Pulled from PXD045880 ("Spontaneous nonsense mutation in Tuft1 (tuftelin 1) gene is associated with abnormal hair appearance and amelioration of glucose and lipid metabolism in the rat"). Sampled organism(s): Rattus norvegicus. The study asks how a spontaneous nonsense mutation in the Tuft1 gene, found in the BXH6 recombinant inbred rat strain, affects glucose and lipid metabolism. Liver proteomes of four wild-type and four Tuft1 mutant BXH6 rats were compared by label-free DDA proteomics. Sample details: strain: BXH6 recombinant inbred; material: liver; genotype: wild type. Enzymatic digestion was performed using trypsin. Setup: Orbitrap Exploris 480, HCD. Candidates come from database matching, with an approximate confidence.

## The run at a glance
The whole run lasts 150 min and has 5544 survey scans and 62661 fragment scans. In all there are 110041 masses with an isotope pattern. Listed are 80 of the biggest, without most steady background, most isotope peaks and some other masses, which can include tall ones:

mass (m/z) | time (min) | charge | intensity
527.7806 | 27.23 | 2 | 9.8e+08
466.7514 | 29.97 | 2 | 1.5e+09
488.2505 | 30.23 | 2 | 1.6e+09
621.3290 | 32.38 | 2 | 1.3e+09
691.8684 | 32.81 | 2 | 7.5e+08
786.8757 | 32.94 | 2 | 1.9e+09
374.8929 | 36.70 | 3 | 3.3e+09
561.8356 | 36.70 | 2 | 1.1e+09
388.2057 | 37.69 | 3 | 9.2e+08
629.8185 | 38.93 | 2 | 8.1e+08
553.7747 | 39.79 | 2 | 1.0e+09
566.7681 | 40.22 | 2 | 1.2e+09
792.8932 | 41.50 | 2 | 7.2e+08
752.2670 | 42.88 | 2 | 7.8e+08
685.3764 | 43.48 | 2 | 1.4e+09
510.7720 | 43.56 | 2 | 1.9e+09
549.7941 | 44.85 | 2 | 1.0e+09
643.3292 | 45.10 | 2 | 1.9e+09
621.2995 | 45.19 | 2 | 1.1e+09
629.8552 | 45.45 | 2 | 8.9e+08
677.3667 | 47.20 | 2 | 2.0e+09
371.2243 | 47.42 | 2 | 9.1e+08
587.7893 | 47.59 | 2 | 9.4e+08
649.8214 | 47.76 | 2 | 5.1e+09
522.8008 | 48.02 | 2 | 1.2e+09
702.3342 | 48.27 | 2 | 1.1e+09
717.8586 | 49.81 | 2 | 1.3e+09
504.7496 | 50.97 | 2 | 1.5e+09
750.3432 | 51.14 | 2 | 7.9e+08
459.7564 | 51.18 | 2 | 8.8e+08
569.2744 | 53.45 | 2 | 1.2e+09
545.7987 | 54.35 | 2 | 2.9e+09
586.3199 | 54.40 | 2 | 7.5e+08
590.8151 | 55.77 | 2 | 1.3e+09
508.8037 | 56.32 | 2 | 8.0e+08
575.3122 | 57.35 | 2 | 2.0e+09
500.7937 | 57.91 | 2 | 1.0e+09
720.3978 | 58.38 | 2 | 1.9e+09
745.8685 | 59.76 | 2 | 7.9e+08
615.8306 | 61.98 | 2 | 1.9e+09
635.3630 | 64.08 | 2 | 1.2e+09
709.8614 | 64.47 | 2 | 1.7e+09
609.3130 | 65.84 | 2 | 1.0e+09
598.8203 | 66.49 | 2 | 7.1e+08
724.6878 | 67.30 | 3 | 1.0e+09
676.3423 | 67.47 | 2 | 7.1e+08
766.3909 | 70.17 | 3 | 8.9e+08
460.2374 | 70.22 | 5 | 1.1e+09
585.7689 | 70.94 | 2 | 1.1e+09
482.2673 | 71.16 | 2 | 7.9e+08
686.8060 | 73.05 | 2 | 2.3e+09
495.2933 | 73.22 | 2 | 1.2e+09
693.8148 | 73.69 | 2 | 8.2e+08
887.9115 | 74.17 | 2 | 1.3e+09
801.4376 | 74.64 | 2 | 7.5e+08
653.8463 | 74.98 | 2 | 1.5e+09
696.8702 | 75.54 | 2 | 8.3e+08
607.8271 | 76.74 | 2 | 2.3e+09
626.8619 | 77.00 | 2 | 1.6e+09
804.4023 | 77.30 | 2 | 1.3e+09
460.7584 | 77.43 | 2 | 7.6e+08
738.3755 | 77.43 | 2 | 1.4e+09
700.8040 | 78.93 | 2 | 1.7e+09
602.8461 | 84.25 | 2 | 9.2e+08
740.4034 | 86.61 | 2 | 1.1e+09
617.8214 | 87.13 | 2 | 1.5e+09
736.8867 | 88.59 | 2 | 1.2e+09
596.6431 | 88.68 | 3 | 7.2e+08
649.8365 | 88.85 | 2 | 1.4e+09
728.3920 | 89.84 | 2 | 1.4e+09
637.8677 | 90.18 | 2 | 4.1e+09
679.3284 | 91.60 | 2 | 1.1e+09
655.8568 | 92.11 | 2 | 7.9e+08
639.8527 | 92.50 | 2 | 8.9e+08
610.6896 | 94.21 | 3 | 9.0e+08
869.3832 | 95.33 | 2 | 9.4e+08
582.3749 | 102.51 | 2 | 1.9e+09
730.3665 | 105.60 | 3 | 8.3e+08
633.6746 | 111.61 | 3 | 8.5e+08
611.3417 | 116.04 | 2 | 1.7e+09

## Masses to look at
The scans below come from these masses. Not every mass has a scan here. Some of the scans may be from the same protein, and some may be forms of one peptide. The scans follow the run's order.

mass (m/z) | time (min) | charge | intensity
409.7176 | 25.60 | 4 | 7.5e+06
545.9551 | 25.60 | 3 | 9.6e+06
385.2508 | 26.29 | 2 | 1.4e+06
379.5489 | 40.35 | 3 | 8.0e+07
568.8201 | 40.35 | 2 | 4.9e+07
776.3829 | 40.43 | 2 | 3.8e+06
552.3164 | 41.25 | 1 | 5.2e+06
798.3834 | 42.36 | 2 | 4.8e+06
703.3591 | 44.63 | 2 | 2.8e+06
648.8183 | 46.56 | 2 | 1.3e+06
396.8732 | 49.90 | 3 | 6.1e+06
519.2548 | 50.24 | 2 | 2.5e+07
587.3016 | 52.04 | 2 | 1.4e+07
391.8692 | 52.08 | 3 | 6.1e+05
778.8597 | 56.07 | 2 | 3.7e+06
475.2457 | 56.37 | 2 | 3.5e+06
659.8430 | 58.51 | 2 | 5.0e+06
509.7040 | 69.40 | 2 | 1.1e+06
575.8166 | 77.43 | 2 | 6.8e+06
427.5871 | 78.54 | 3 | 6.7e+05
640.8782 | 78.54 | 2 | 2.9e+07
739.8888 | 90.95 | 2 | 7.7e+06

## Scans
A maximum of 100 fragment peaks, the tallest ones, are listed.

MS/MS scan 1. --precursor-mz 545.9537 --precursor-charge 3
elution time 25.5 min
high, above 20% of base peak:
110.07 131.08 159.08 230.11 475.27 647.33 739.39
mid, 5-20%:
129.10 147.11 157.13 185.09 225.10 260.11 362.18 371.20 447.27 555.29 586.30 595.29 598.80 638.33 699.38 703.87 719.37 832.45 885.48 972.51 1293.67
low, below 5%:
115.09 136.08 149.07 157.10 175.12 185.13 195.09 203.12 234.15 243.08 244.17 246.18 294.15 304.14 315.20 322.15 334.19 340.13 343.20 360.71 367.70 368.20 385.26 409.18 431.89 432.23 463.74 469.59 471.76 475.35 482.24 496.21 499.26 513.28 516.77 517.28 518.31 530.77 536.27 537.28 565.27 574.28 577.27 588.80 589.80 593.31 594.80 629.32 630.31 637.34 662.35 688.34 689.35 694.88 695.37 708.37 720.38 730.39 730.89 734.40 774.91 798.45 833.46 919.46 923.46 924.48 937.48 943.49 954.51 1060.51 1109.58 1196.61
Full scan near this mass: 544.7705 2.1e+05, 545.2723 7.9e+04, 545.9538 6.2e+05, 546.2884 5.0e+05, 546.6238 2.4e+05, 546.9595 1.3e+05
Best candidate: SAALPSHSSVISQHSK, probability 99%
Protein: Alpha-ketoglutarate dehydrogenase subunit 4 (Kgd4, A0A8I6AK02)
Peaks accounted for: 147.11 y1; 234.15 y2; 371.20 y3; 499.26 y4; 586.30 y5; 699.38 y6; 798.45 y7; 885.48 y8; 972.51 y9; 1109.58 y10; 555.29 y10^2+; 1196.61 y11; 598.80 y11^2+; 1293.67 y12; 647.33 y12^2+; 703.87 y13^2+; 469.59 y13^3+; 739.39 y14^2+; 774.91 y15^2+; 159.08 b2; 230.11 b3; 343.20 b4; 937.48 b10; 129.10 y1-H2O; 482.24 y4-NH3; 954.51 y9-H2O; 589.80 y11-H2O^2+; 638.33 y12-H2O^2+; 695.37 y13-NH3^2+; 730.39 y14-H2O^2+; 919.46 b10-H2O; 131.08 a2; 315.20 a4; 157.10 internal-PS-CO; 157.13 internal-AL-CO; 185.09 internal-PS; 185.13 internal-AL; 225.10 internal-SH; 304.14 internal-PSH-H2O; 322.15 internal-PSH; 409.18 internal-PSHS; 496.21 internal-PSHSS; 595.29 internal-PSHSSV; 110.07 Imm-H; 730.89 y14-H2O^2+ iso1

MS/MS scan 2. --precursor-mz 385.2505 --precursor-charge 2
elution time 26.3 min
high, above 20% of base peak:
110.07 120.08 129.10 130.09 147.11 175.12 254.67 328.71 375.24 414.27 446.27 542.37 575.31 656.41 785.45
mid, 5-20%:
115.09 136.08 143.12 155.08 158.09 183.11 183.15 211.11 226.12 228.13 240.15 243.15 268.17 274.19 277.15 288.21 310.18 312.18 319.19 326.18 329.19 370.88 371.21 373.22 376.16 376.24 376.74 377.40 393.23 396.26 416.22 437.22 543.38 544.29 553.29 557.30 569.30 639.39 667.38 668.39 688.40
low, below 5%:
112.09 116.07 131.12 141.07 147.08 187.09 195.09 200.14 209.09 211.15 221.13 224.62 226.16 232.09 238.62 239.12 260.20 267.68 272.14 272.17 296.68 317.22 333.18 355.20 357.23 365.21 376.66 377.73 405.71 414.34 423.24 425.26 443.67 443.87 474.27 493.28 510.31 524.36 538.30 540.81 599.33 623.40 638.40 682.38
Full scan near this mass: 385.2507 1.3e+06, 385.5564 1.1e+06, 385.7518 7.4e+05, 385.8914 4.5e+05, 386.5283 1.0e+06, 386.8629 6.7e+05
Best candidate: no confident match

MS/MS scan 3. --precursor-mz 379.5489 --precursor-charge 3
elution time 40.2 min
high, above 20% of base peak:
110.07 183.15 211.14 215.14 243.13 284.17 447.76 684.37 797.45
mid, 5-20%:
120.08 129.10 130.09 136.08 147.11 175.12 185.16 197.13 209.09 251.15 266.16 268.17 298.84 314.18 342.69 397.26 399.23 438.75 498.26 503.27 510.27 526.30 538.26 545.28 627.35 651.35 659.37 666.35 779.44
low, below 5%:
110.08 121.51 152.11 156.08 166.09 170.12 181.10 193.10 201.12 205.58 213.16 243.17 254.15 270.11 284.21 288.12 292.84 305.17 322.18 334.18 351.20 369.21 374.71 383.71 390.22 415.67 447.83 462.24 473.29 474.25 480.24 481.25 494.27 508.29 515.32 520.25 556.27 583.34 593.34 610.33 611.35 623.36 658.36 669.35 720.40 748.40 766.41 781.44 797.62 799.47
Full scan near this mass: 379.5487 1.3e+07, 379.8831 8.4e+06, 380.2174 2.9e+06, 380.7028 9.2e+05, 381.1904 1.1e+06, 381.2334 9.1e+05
Best candidate: LEPLGTELHK, probability 99%
Protein: Apolipoprotein A-I (Apoa1, P04639)
Peaks accounted for: 147.11 y1; 284.17 y2; 397.26 y3; 526.30 y4; 627.35 y5; 314.18 y5^2+; 684.37 y6; 342.69 y6^2+; 797.45 y7; 399.23 y7^2+; 447.76 y8^2+; 298.84 y8^3+; 243.13 b2; 611.35 b6; 129.10 y1-H2O; 130.09 y1-NH3; 266.16 y2-H2O; 508.29 y4-H2O; 305.17 y5-H2O^2+; 666.35 y6-H2O; 779.44 y7-H2O; 390.22 y7-H2O^2+; 438.75 y8-H2O^2+; 503.27 y9-H2O^2+; 322.18 b3-H2O; 215.14 a2; 583.34 a6; 183.15 internal-PL-CO; 211.14 internal-PL; 251.15 internal-LH; 268.17 internal-PLG; 270.11 internal-GTE-H2O; 288.12 internal-GTE; 369.21 internal-PLGT; 498.26 internal-PLGTE; 110.07 Imm-H

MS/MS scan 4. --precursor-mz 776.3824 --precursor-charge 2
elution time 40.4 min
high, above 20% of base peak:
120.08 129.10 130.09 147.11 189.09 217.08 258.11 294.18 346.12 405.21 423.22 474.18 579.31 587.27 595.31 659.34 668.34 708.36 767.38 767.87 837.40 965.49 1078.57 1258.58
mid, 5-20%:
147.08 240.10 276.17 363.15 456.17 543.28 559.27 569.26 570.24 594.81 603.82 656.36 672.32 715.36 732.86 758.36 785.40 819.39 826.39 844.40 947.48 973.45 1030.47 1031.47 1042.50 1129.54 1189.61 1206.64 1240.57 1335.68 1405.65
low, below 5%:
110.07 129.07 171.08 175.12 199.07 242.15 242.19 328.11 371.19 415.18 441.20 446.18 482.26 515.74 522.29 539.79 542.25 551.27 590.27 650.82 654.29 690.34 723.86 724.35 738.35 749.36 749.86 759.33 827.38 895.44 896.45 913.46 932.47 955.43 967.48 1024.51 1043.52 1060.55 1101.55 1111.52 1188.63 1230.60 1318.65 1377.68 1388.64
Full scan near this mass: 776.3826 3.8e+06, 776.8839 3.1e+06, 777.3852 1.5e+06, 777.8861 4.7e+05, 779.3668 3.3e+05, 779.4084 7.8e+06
Best candidate: SEEQLKEEGVEFK, probability 99%
Protein: Dihydrolipoyl dehydrogenase, mitochondrial (Dld, Q6P6R2)
Peaks accounted for: 147.11 y1; 294.18 y2; 423.22 y3; 522.29 y4; 579.31 y5; 708.36 y6; 837.40 y7; 965.49 y8; 1078.57 y9; 539.79 y9^2+; 1206.64 y10; 603.82 y10^2+; 1335.68 y11; 668.34 y11^2+; 732.86 y12^2+; 217.08 b2; 346.12 b3; 474.18 b4; 587.27 b5; 715.36 b6; 844.40 b7; 973.45 b8; 1030.47 b9; 515.74 b9^2+; 1129.54 b10; 1258.58 b11; 1405.65 b12; 129.10 y1-H2O; 130.09 y1-NH3; 276.17 y2-H2O; 405.21 y3-H2O; 690.34 y6-H2O; 819.39 y7-H2O; 947.48 y8-H2O; 1188.63 y10-H2O; 1189.61 y10-NH3; 594.81 y10-H2O^2+; 595.31 y10-NH3^2+; 1318.65 y11-NH3; 659.34 y11-H2O^2+; 723.86 y12-H2O^2+; 724.35 y12-NH3^2+; 199.07 b2-H2O; 328.11 b3-H2O; 456.17 b4-H2O; 569.26 b5-H2O; 570.24 b5-NH3; 826.39 b7-H2O; 827.38 b7-NH3; 1111.52 b10-H2O; 1240.57 b11-H2O; 189.09 a2; 446.18 a4; 559.27 a5; 1101.55 a10; 767.38 p-H2O^2+; 767.87 p-NH3^2+; 240.10 internal-EQ-H2O; 242.15 internal-QL; 242.19 internal-LK; 258.11 internal-EQ; 371.19 internal-EQL; 415.18 internal-EEGV; 120.08 Imm-F

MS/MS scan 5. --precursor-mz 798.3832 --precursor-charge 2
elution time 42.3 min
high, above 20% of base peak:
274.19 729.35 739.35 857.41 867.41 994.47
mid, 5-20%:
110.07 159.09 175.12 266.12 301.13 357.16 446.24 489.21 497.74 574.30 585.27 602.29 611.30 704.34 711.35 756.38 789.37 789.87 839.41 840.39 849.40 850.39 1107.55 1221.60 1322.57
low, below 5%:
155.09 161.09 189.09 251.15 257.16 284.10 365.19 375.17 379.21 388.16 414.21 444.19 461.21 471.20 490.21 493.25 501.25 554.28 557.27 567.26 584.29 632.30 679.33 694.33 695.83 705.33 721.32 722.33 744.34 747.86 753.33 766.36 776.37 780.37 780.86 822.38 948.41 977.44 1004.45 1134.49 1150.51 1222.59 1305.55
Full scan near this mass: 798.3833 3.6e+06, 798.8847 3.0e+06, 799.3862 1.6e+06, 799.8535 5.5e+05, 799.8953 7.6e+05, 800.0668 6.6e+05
Best candidate: TSWNIHQPGEGDVR, probability 99%
Protein: 5-formyltetrahydrofolate cyclo-ligase (Mthfs, A0ABK0LXC0)
Peaks accounted for: 175.12 y1; 274.19 y2; 446.24 y4; 632.30 y6; 729.35 y7; 857.41 y8; 994.47 y9; 497.74 y9^2+; 1107.55 y10; 554.28 y10^2+; 1221.60 y11; 611.30 y11^2+; 704.34 y12^2+; 747.86 y13^2+; 189.09 b2; 375.17 b3; 489.21 b4; 602.29 b5; 739.35 b6; 867.41 b7; 1322.57 b12; 257.16 y2-NH3; 557.27 y5-H2O; 839.41 y8-H2O; 840.39 y8-NH3; 977.44 y9-NH3; 695.83 y12-NH3^2+; 357.16 b3-H2O; 471.20 b4-H2O; 584.29 b5-H2O; 585.27 b5-NH3; 849.40 b7-H2O; 850.39 b7-NH3; 1004.45 b9-NH3; 567.26 b10-NH3^2+; 1305.55 b12-NH3; 161.09 a2; 461.21 a4; 574.30 a5; 711.35 a6; 789.37 p-H2O^2+; 789.87 p-NH3^2+; 251.15 internal-IH; 266.12 internal-HQ; 301.13 internal-WN; 365.19 internal-NIH; 379.21 internal-IHQ; 388.16 internal-SWN; 414.21 internal-WNI; 493.25 internal-NIHQ; 110.07 Imm-H; 159.09 Imm-W

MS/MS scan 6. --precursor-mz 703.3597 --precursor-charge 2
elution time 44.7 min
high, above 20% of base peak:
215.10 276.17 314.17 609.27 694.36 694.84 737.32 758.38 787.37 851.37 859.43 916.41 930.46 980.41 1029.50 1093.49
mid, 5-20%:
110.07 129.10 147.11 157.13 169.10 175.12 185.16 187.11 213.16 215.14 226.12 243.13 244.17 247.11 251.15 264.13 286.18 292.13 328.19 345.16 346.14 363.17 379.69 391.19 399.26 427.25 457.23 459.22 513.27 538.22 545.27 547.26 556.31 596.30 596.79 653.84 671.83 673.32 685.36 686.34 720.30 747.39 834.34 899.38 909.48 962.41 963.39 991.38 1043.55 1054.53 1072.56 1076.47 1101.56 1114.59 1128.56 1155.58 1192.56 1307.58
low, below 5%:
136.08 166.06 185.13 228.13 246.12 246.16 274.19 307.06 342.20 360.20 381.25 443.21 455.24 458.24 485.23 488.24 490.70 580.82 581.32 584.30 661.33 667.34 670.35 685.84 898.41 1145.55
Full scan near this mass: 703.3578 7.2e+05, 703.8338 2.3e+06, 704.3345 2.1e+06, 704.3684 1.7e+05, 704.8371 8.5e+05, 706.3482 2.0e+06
Best candidate: QYALATPGATGEAR, probability 99%
Protein: cysteine--tRNA ligase (Cars2, A0A8I5ZXZ9)
Peaks accounted for: 175.12 y1; 246.16 y2; 661.33 y7; 758.38 y8; 379.69 y8^2+; 859.43 y9; 930.46 y10; 1043.55 y11; 1114.59 y12; 292.13 b2; 363.17 b3; 345.16 b3-H2O; 346.14 b3-NH3; 458.24 b4-H2O; 459.22 b4-NH3; 264.13 a2; 694.36 p-H2O^2+; 694.84 p-NH3^2+; 226.12 internal-PGA; 286.18 internal-LAT; 136.08 Imm-Y
Apparently also in the isolation window: VDVLENQAM[+15.9949]DTR, charge 2, m/z 703.83; its peaks: 215.10 b2; 276.17 y2; 314.17 b3; 391.19 y3; 427.25 b4; 609.27 y5; 670.35 b6; 737.32 y6; 851.37 y7; 980.41 y8; 1093.49 y9; 1192.56 y10; 1307.58 y11

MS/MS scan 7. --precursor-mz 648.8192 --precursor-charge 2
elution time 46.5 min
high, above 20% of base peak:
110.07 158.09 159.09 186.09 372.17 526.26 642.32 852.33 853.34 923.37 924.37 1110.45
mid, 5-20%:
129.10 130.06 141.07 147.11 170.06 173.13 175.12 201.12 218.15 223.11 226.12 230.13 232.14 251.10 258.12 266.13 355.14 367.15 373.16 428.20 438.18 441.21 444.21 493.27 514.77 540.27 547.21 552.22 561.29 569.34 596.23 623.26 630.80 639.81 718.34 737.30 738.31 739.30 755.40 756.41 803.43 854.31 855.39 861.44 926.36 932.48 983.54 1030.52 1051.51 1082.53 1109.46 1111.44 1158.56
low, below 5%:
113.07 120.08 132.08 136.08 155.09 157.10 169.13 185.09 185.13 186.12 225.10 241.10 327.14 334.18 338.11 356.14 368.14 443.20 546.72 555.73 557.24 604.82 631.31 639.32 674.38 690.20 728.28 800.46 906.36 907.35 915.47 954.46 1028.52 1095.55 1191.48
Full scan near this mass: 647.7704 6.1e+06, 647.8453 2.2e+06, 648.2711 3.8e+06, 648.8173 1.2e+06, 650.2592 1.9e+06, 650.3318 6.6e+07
Best candidate: SGTPVHC[+45.9877]PSPIR, probability 90%
Protein: BAG family molecular chaperone regulator 3 (Bag3, A6IA08)
Peaks accounted for: 175.12 y1; 569.34 y5; 718.34 y6; 855.39 y7; 428.20 y7^2+; 954.46 y8; 1051.51 y9; 526.26 y9^2+; 728.28 b7; 158.09 y1-NH3; 639.81 p-H2O^2+; 110.07 Imm-H
Apparently also in the isolation window: NAWADNANAC[+45.9877]AK, charge 2, m/z 647.77; its peaks: 147.11 y1; 186.09 b2; 218.15 y2; 367.15 y3; 372.17 b3; 438.18 y4; 443.20 b4; 552.22 y5; 623.26 y6; 737.30 y7; 852.33 y8; 923.37 y9

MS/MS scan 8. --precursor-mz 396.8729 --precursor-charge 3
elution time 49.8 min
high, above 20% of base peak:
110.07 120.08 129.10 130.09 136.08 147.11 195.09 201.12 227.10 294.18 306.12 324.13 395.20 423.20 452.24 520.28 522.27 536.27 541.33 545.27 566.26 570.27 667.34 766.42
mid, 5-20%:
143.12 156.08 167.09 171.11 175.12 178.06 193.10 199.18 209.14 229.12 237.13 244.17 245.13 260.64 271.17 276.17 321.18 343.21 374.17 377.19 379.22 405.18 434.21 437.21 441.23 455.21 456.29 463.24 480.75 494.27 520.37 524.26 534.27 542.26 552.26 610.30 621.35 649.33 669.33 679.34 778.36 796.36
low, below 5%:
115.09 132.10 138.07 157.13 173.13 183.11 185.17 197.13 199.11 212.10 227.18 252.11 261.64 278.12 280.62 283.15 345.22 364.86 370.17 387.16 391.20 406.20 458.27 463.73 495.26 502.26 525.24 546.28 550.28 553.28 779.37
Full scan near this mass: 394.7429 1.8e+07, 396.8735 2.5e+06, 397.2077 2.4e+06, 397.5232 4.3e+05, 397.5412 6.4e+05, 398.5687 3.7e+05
Best candidate: VEGHVFPEFK, probability 99%
Protein: Hepatocyte growth factor-regulated tyrosine kinase substrate (Hgs, Q9JJ50)
Peaks accounted for: 147.11 y1; 294.18 y2; 520.28 y4; 260.64 y4^2+; 667.34 y5; 766.42 y6; 452.24 y7^2+; 480.75 y8^2+; 545.27 y9^2+; 229.12 b2; 423.20 b4; 212.10 b4^2+; 522.27 b5; 261.64 b5^2+; 669.33 b6; 129.10 y1-H2O; 130.09 y1-NH3; 276.17 y2-H2O; 406.20 y3-NH3; 502.26 y4-H2O; 649.33 y5-H2O; 536.27 y9-H2O^2+; 405.18 b4-H2O; 201.12 a2; 395.20 a4; 494.27 a5; 167.09 internal-GH-CO; 195.09 internal-GH; 199.11 internal-PE-CO; 227.10 internal-PE; 245.13 internal-FP; 306.12 internal-EGH-H2O; 324.13 internal-EGH; 374.17 internal-FPE; 441.23 internal-GHVF; 110.07 Imm-H; 120.08 Imm-F

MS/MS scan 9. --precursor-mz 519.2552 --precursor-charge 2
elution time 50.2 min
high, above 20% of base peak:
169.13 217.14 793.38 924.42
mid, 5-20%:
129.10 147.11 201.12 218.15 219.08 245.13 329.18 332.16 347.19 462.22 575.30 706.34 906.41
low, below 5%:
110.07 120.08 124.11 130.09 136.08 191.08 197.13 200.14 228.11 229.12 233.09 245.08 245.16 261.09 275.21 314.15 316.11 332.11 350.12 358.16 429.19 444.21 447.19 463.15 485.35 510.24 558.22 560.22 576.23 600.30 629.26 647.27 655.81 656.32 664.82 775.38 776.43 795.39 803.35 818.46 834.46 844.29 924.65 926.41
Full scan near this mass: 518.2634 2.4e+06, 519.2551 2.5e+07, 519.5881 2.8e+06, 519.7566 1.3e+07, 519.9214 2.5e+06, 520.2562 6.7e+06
Best candidate: IMSMIDEAK, probability 99%
Protein: Apolipoprotein A-I (Apoa1, P04639)
Peaks accounted for: 147.11 y1; 347.19 y3; 462.22 y4; 575.30 y5; 706.34 y6; 793.38 y7; 924.42 y8; 245.13 b2; 332.16 b3; 129.10 y1-H2O; 130.09 y1-NH3; 200.14 y2-H2O; 201.12 y2-NH3; 329.18 y3-H2O; 444.21 y4-H2O; 906.41 y8-H2O; 314.15 b3-H2O; 217.14 a2; 191.08 internal-MS-CO; 219.08 internal-MS; 229.12 internal-ID; 245.08 internal-DE; 316.11 internal-DEA; 350.12 internal-MSM; 358.16 internal-IDE; 447.19 internal-SMID

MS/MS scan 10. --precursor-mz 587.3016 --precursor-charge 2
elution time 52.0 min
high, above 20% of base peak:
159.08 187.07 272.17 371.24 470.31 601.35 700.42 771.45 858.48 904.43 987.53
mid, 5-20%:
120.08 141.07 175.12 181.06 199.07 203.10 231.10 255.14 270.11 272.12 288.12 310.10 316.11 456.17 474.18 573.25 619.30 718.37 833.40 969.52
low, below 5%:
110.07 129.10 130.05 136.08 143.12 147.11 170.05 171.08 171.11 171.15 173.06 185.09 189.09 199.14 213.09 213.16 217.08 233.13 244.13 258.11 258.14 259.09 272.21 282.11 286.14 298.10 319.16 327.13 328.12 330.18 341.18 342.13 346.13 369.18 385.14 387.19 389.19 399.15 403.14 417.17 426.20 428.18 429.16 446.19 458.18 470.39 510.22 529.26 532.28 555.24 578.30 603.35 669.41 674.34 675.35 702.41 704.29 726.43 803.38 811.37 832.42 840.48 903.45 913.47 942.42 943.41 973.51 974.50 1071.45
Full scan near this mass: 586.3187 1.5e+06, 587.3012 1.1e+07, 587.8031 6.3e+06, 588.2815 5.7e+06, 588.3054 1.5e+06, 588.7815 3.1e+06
Best candidate: GEESAVMVVPR, probability 99%
Protein: Carboxypeptidase Q (Cpq, Q6IRK9)
Peaks accounted for: 175.12 y1; 272.17 y2; 371.24 y3; 470.31 y4; 601.35 y5; 700.42 y6; 771.45 y7; 858.48 y8; 987.53 y9; 187.07 b2; 316.11 b3; 403.14 b4; 474.18 b5; 573.25 b6; 704.29 b7; 255.14 y2-NH3; 840.48 y8-H2O; 969.52 y9-H2O; 298.10 b3-H2O; 385.14 b4-H2O; 456.17 b5-H2O; 555.24 b6-H2O; 159.08 a2; 288.12 a3; 446.19 a5; 578.30 p-H2O^2+; 143.12 internal-AV-CO; 171.11 internal-AV; 171.15 internal-VV-CO; 189.09 internal-ES-CO; 199.07 internal-ES-H2O; 199.14 internal-VV; 217.08 internal-ES; 231.10 internal-EE-CO; 258.14 internal-SAV; 259.09 internal-EE; 330.18 internal-VMV; 389.19 internal-SAVM
Apparently also in the isolation window: DGVANVSIEDR, charge 2, m/z 587.79; its peaks: 173.06 b2; 272.12 b3; 619.30 y5; 718.37 y6; 832.42 y7; 903.45 y8

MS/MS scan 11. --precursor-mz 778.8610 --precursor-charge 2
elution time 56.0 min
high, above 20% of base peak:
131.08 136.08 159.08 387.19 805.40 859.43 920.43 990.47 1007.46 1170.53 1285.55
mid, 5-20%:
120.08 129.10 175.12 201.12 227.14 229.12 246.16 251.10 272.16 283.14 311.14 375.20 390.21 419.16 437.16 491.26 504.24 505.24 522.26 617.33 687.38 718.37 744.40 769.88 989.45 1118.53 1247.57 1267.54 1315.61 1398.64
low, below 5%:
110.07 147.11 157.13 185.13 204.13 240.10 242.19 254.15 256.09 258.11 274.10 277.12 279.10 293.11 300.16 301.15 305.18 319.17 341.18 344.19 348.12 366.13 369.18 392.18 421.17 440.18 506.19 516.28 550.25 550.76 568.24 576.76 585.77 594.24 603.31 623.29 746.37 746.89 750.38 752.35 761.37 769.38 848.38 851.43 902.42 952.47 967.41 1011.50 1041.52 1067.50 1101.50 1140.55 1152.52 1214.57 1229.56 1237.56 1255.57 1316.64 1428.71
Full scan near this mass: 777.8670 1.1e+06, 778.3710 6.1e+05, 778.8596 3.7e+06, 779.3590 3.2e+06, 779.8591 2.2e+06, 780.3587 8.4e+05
Best candidate: SAIDYSDSTLEEAR, probability 99%
Protein: cysteine--tRNA ligase (Cars2, A0A8I5ZXZ9)
Peaks accounted for: 175.12 y1; 246.16 y2; 375.20 y3; 504.24 y4; 617.33 y5; 718.37 y6; 805.40 y7; 920.43 y8; 1007.46 y9; 1170.53 y10; 585.77 y10^2+; 1285.55 y11; 1398.64 y12; 159.08 b2; 272.16 b3; 387.19 b4; 550.25 b5; 902.42 y8-H2O; 989.45 y9-H2O; 1152.52 y10-H2O; 576.76 y10-H2O^2+; 1267.54 y11-H2O; 254.15 b3-H2O; 369.18 b4-H2O; 131.08 a2; 522.26 a5; 157.13 internal-AI-CO; 185.13 internal-AI; 201.12 internal-ID-CO; 229.12 internal-ID; 251.10 internal-YS; 279.10 internal-DY; 300.16 internal-AID; 348.12 internal-DYS-H2O; 366.13 internal-DYS; 392.18 internal-IDY; 136.08 Imm-Y

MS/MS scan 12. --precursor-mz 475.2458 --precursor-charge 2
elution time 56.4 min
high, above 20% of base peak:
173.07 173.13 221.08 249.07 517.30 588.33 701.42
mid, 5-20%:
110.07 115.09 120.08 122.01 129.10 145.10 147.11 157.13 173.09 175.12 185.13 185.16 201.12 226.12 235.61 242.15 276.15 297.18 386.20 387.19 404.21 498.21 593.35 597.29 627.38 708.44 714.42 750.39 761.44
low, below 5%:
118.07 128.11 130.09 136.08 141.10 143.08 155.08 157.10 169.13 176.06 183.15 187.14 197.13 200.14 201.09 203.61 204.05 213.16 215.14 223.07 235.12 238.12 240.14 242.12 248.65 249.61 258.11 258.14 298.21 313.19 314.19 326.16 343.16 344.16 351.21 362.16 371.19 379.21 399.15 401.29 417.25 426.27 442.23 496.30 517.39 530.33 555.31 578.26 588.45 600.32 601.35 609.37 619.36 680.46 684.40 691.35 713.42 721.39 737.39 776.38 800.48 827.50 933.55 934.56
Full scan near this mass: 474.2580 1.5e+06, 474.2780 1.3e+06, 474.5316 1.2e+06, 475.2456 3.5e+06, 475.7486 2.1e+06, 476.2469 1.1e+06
Best candidate: C[+45.9877]VIALQEK, probability 99%
Protein: Catenin alpha-1 (Ctnna1, Q5U302)
Peaks accounted for: 147.11 y1; 276.15 y2; 404.21 y3; 517.30 y4; 588.33 y5; 701.42 y6; 351.21 y6^2+; 800.48 y7; 249.07 b2; 362.16 b3; 129.10 y1-H2O; 130.09 y1-NH3; 258.14 y2-H2O; 386.20 y3-H2O; 387.19 y3-NH3; 684.40 y6-NH3; 122.01 a1; 221.08 a2; 157.13 internal-IA-CO; 185.13 internal-IA; 185.16 internal-VI-CO; 213.16 internal-VI; 242.15 internal-LQ; 298.21 internal-IAL; 313.19 internal-ALQ; 371.19 internal-LQE; 426.27 internal-IALQ; 442.23 internal-ALQE
Apparently also in the isolation window: HNM[+15.9949]VVISPILER, charge 3, m/z 475.26; its peaks: 175.12 y1; 399.15 b3; 417.25 y3; 498.21 b4; 597.29 b5; 627.38 y5; 714.42 y6; 827.50 y7

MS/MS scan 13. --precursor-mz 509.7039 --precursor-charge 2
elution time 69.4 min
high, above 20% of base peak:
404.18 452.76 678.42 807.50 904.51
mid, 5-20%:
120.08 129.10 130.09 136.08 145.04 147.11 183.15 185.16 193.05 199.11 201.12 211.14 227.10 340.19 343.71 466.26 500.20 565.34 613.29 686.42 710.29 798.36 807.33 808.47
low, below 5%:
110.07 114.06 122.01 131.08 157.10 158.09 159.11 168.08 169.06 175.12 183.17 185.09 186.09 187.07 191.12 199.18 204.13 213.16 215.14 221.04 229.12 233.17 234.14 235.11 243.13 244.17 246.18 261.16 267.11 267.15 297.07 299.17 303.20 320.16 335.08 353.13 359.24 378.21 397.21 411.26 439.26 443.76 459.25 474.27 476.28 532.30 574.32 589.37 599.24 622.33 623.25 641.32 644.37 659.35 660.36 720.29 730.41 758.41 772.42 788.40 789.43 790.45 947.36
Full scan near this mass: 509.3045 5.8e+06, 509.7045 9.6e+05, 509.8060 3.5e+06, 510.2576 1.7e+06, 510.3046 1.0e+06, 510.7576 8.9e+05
Best candidate: AC[+45.9877]GQIFC[+45.9877]GK, probability 90%
Protein: Hepatocyte growth factor-regulated tyrosine kinase substrate (Hgs, Q9JJ50)
Peaks accounted for: 147.11 y1; 204.13 y2; 353.13 y3; 500.20 y4; 613.29 y5; 798.36 y7; 947.36 y8; 221.04 b2; 129.10 y1-H2O; 130.09 y1-NH3; 193.05 a2; 120.08 Imm-F

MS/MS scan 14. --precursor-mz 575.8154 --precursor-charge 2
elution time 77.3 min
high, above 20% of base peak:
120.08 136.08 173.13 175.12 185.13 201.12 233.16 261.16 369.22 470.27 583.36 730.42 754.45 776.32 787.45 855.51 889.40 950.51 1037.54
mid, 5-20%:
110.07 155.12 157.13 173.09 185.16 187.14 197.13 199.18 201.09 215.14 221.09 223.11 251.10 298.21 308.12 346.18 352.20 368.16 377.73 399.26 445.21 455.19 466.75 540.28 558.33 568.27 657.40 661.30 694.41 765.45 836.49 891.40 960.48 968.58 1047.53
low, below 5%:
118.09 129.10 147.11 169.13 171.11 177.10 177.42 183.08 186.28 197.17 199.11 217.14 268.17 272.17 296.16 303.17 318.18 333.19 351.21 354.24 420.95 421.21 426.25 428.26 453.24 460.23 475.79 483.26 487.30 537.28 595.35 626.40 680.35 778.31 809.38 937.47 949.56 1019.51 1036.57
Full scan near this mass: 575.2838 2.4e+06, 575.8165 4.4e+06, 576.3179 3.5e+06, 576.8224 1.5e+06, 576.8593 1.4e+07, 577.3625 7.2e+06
Best candidate: LSYGFLTPPR, probability 99%
Protein: Ectonucleotide pyrophosphatase/phosphodiesterase family member 1 (Enpp1, Q924C3)
Peaks accounted for: 175.12 y1; 272.17 y2; 369.22 y3; 470.27 y4; 583.36 y5; 730.42 y6; 787.45 y7; 950.51 y8; 1037.54 y9; 201.12 b2; 421.21 b4; 568.27 b5; 351.21 y3-H2O; 352.20 y3-NH3; 453.24 y4-NH3; 466.75 y8-H2O^2+; 346.18 b3-H2O; 173.13 a2; 540.28 a5; 171.11 internal-TP-CO; 187.14 internal-LT-CO; 197.13 internal-LT-H2O; 199.11 internal-TP; 215.14 internal-LT; 221.09 internal-YG; 223.11 internal-SY-CO; 233.16 internal-FL-CO; 251.10 internal-SY; 261.16 internal-FL; 296.16 internal-TPP; 308.12 internal-SYG; 318.18 internal-GFL; 368.16 internal-YGF; 455.19 internal-SYGF; 120.08 Imm-F; 136.08 Imm-Y

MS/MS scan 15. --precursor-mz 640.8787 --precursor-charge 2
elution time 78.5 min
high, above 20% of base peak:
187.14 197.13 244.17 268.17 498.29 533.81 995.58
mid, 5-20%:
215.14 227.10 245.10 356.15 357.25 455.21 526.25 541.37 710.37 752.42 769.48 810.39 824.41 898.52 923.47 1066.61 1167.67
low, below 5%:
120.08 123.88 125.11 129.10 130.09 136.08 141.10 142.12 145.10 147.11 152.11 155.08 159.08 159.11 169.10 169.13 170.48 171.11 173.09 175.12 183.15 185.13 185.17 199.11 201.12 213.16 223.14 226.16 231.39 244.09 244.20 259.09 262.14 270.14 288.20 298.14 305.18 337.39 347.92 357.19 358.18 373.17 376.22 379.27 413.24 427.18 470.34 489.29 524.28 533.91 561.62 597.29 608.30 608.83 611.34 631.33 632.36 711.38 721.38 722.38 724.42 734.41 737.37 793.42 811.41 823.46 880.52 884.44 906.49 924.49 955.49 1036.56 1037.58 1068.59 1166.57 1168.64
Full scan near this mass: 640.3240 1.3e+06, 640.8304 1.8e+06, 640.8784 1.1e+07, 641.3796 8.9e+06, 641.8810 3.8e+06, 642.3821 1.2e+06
Best candidate: LTAPEEVALLPK, probability 99%
Protein: 5-formyltetrahydrofolate cyclo-ligase (Mthfs, A0ABK0LXC0)
Peaks accounted for: 147.11 y1; 244.17 y2; 357.25 y3; 470.34 y4; 541.37 y5; 769.48 y7; 898.52 y8; 995.58 y9; 498.29 y9^2+; 1066.61 y10; 533.81 y10^2+; 1167.67 y11; 215.14 b2; 811.41 b8; 924.49 b9; 1037.58 b10; 129.10 y1-H2O; 130.09 y1-NH3; 226.16 y2-H2O; 880.52 y8-H2O; 489.29 y9-H2O^2+; 197.13 b2-H2O; 268.17 b3-H2O; 722.38 b7-H2O; 906.49 b9-H2O; 187.14 a2; 632.36 p-NH3^2+; 141.10 internal-AP-CO; 145.10 internal-TA-CO; 155.08 internal-TA-H2O; 169.10 internal-AP; 171.11 internal-VA; 173.09 internal-TA; 185.13 internal-AL; 199.11 internal-PE-CO; 227.10 internal-PE; 259.09 internal-EE; 270.14 internal-TAP; 298.14 internal-APE; 356.15 internal-PEE; 427.18 internal-APEE; 455.21 internal-PEEV

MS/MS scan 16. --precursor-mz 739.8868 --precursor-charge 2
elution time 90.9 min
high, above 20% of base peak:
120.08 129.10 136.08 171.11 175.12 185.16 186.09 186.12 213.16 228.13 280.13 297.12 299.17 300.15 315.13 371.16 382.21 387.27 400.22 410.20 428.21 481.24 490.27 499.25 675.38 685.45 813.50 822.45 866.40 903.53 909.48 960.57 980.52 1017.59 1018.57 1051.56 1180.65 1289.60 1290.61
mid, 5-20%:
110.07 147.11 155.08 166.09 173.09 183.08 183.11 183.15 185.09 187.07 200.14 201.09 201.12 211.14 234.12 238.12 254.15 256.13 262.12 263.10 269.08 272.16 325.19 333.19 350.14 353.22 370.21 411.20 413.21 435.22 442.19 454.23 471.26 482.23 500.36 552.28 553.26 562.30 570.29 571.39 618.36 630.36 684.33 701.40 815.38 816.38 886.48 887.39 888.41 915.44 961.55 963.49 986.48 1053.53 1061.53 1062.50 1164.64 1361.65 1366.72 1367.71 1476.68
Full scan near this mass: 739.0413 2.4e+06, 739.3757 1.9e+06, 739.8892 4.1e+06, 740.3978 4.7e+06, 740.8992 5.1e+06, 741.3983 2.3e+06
Best candidate: EANLAASFGKPINF, probability 99%
Protein: Dihydrolipoyl dehydrogenase, mitochondrial (Dld, Q6P6R2)
Peaks accounted for: 166.09 y1; 280.13 y2; 490.27 y4; 618.36 y5; 675.38 y6; 822.45 y7; 909.48 y8; 980.52 y9; 1051.56 y10; 1164.64 y11; 201.09 b2; 315.13 b3; 428.21 b4; 499.25 b5; 570.29 b6; 262.12 y2-H2O; 263.10 y2-NH3; 963.49 y9-NH3; 183.08 b2-H2O; 297.12 b3-H2O; 410.20 b4-H2O; 481.24 b5-H2O; 482.23 b5-NH3; 552.28 b6-H2O; 553.26 b6-NH3; 173.09 a2; 400.22 a4; 471.26 a5; 299.17 internal-ANL; 325.19 internal-PIN; 333.19 internal-FGK; 370.21 internal-ANLA; 120.08 Imm-F

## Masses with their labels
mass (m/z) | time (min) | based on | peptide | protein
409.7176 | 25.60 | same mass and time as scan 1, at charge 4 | SAALPSHSSVISQHSK | Kgd4
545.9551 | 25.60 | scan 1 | SAALPSHSSVISQHSK | Kgd4
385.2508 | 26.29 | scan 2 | unknown | -
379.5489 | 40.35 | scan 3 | LEPLGTELHK | Apoa1
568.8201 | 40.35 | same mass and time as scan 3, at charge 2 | LEPLGTELHK | Apoa1
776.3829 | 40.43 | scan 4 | SEEQLKEEGVEFK | Dld
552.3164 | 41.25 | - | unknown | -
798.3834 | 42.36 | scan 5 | TSWNIHQPGEGDVR | Mthfs
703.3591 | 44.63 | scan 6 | QYALATPGATGEAR | Cars2
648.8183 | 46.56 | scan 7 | SGTPVHC[+45.9877]PSPIR | Bag3
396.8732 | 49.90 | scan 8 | VEGHVFPEFK | Hgs
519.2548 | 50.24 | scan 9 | IMSMIDEAK | Apoa1
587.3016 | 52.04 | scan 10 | GEESAVMVVPR | Cpq
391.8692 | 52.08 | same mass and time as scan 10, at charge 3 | GEESAVMVVPR | Cpq
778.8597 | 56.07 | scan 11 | SAIDYSDSTLEEAR | Cars2
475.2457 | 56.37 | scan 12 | C[+45.9877]VIALQEK | Ctnna1
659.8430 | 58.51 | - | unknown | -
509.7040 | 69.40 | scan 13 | AC[+45.9877]GQIFC[+45.9877]GK | Hgs
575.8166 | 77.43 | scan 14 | LSYGFLTPPR | Enpp1
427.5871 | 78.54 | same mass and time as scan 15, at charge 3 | LTAPEEVALLPK | Mthfs
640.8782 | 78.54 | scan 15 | LTAPEEVALLPK | Mthfs
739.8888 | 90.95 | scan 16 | EANLAASFGKPINF | Dld

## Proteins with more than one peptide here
- Scans 3 and 9: 2 peptides of Apolipoprotein A-I (Apoa1, P04639). These scans cover residues 142-151 and 246-254 of its 259 residues.
- Scans 4 and 16: 2 peptides of Dihydrolipoyl dehydrogenase, mitochondrial (Dld, Q6P6R2). These scans cover residues 405-417 and 496-509 of its 509 residues.
- Scans 5 and 15: 2 peptides of 5-formyltetrahydrofolate cyclo-ligase (Mthfs, A0ABK0LXC0). These scans cover residues 95-120 of its 271 residues.
- Scans 6 and 11: 2 peptides of cysteine--tRNA ligase (Cars2, A0A8I5ZXZ9). These scans cover residues 410-423 and 558-571 of its 626 residues.
- Scans 8 and 13: 2 peptides of Hepatocyte growth factor-regulated tyrosine kinase substrate (Hgs, Q9JJ50). These scans cover residues 137-146 and 184-192 of its 776 residues.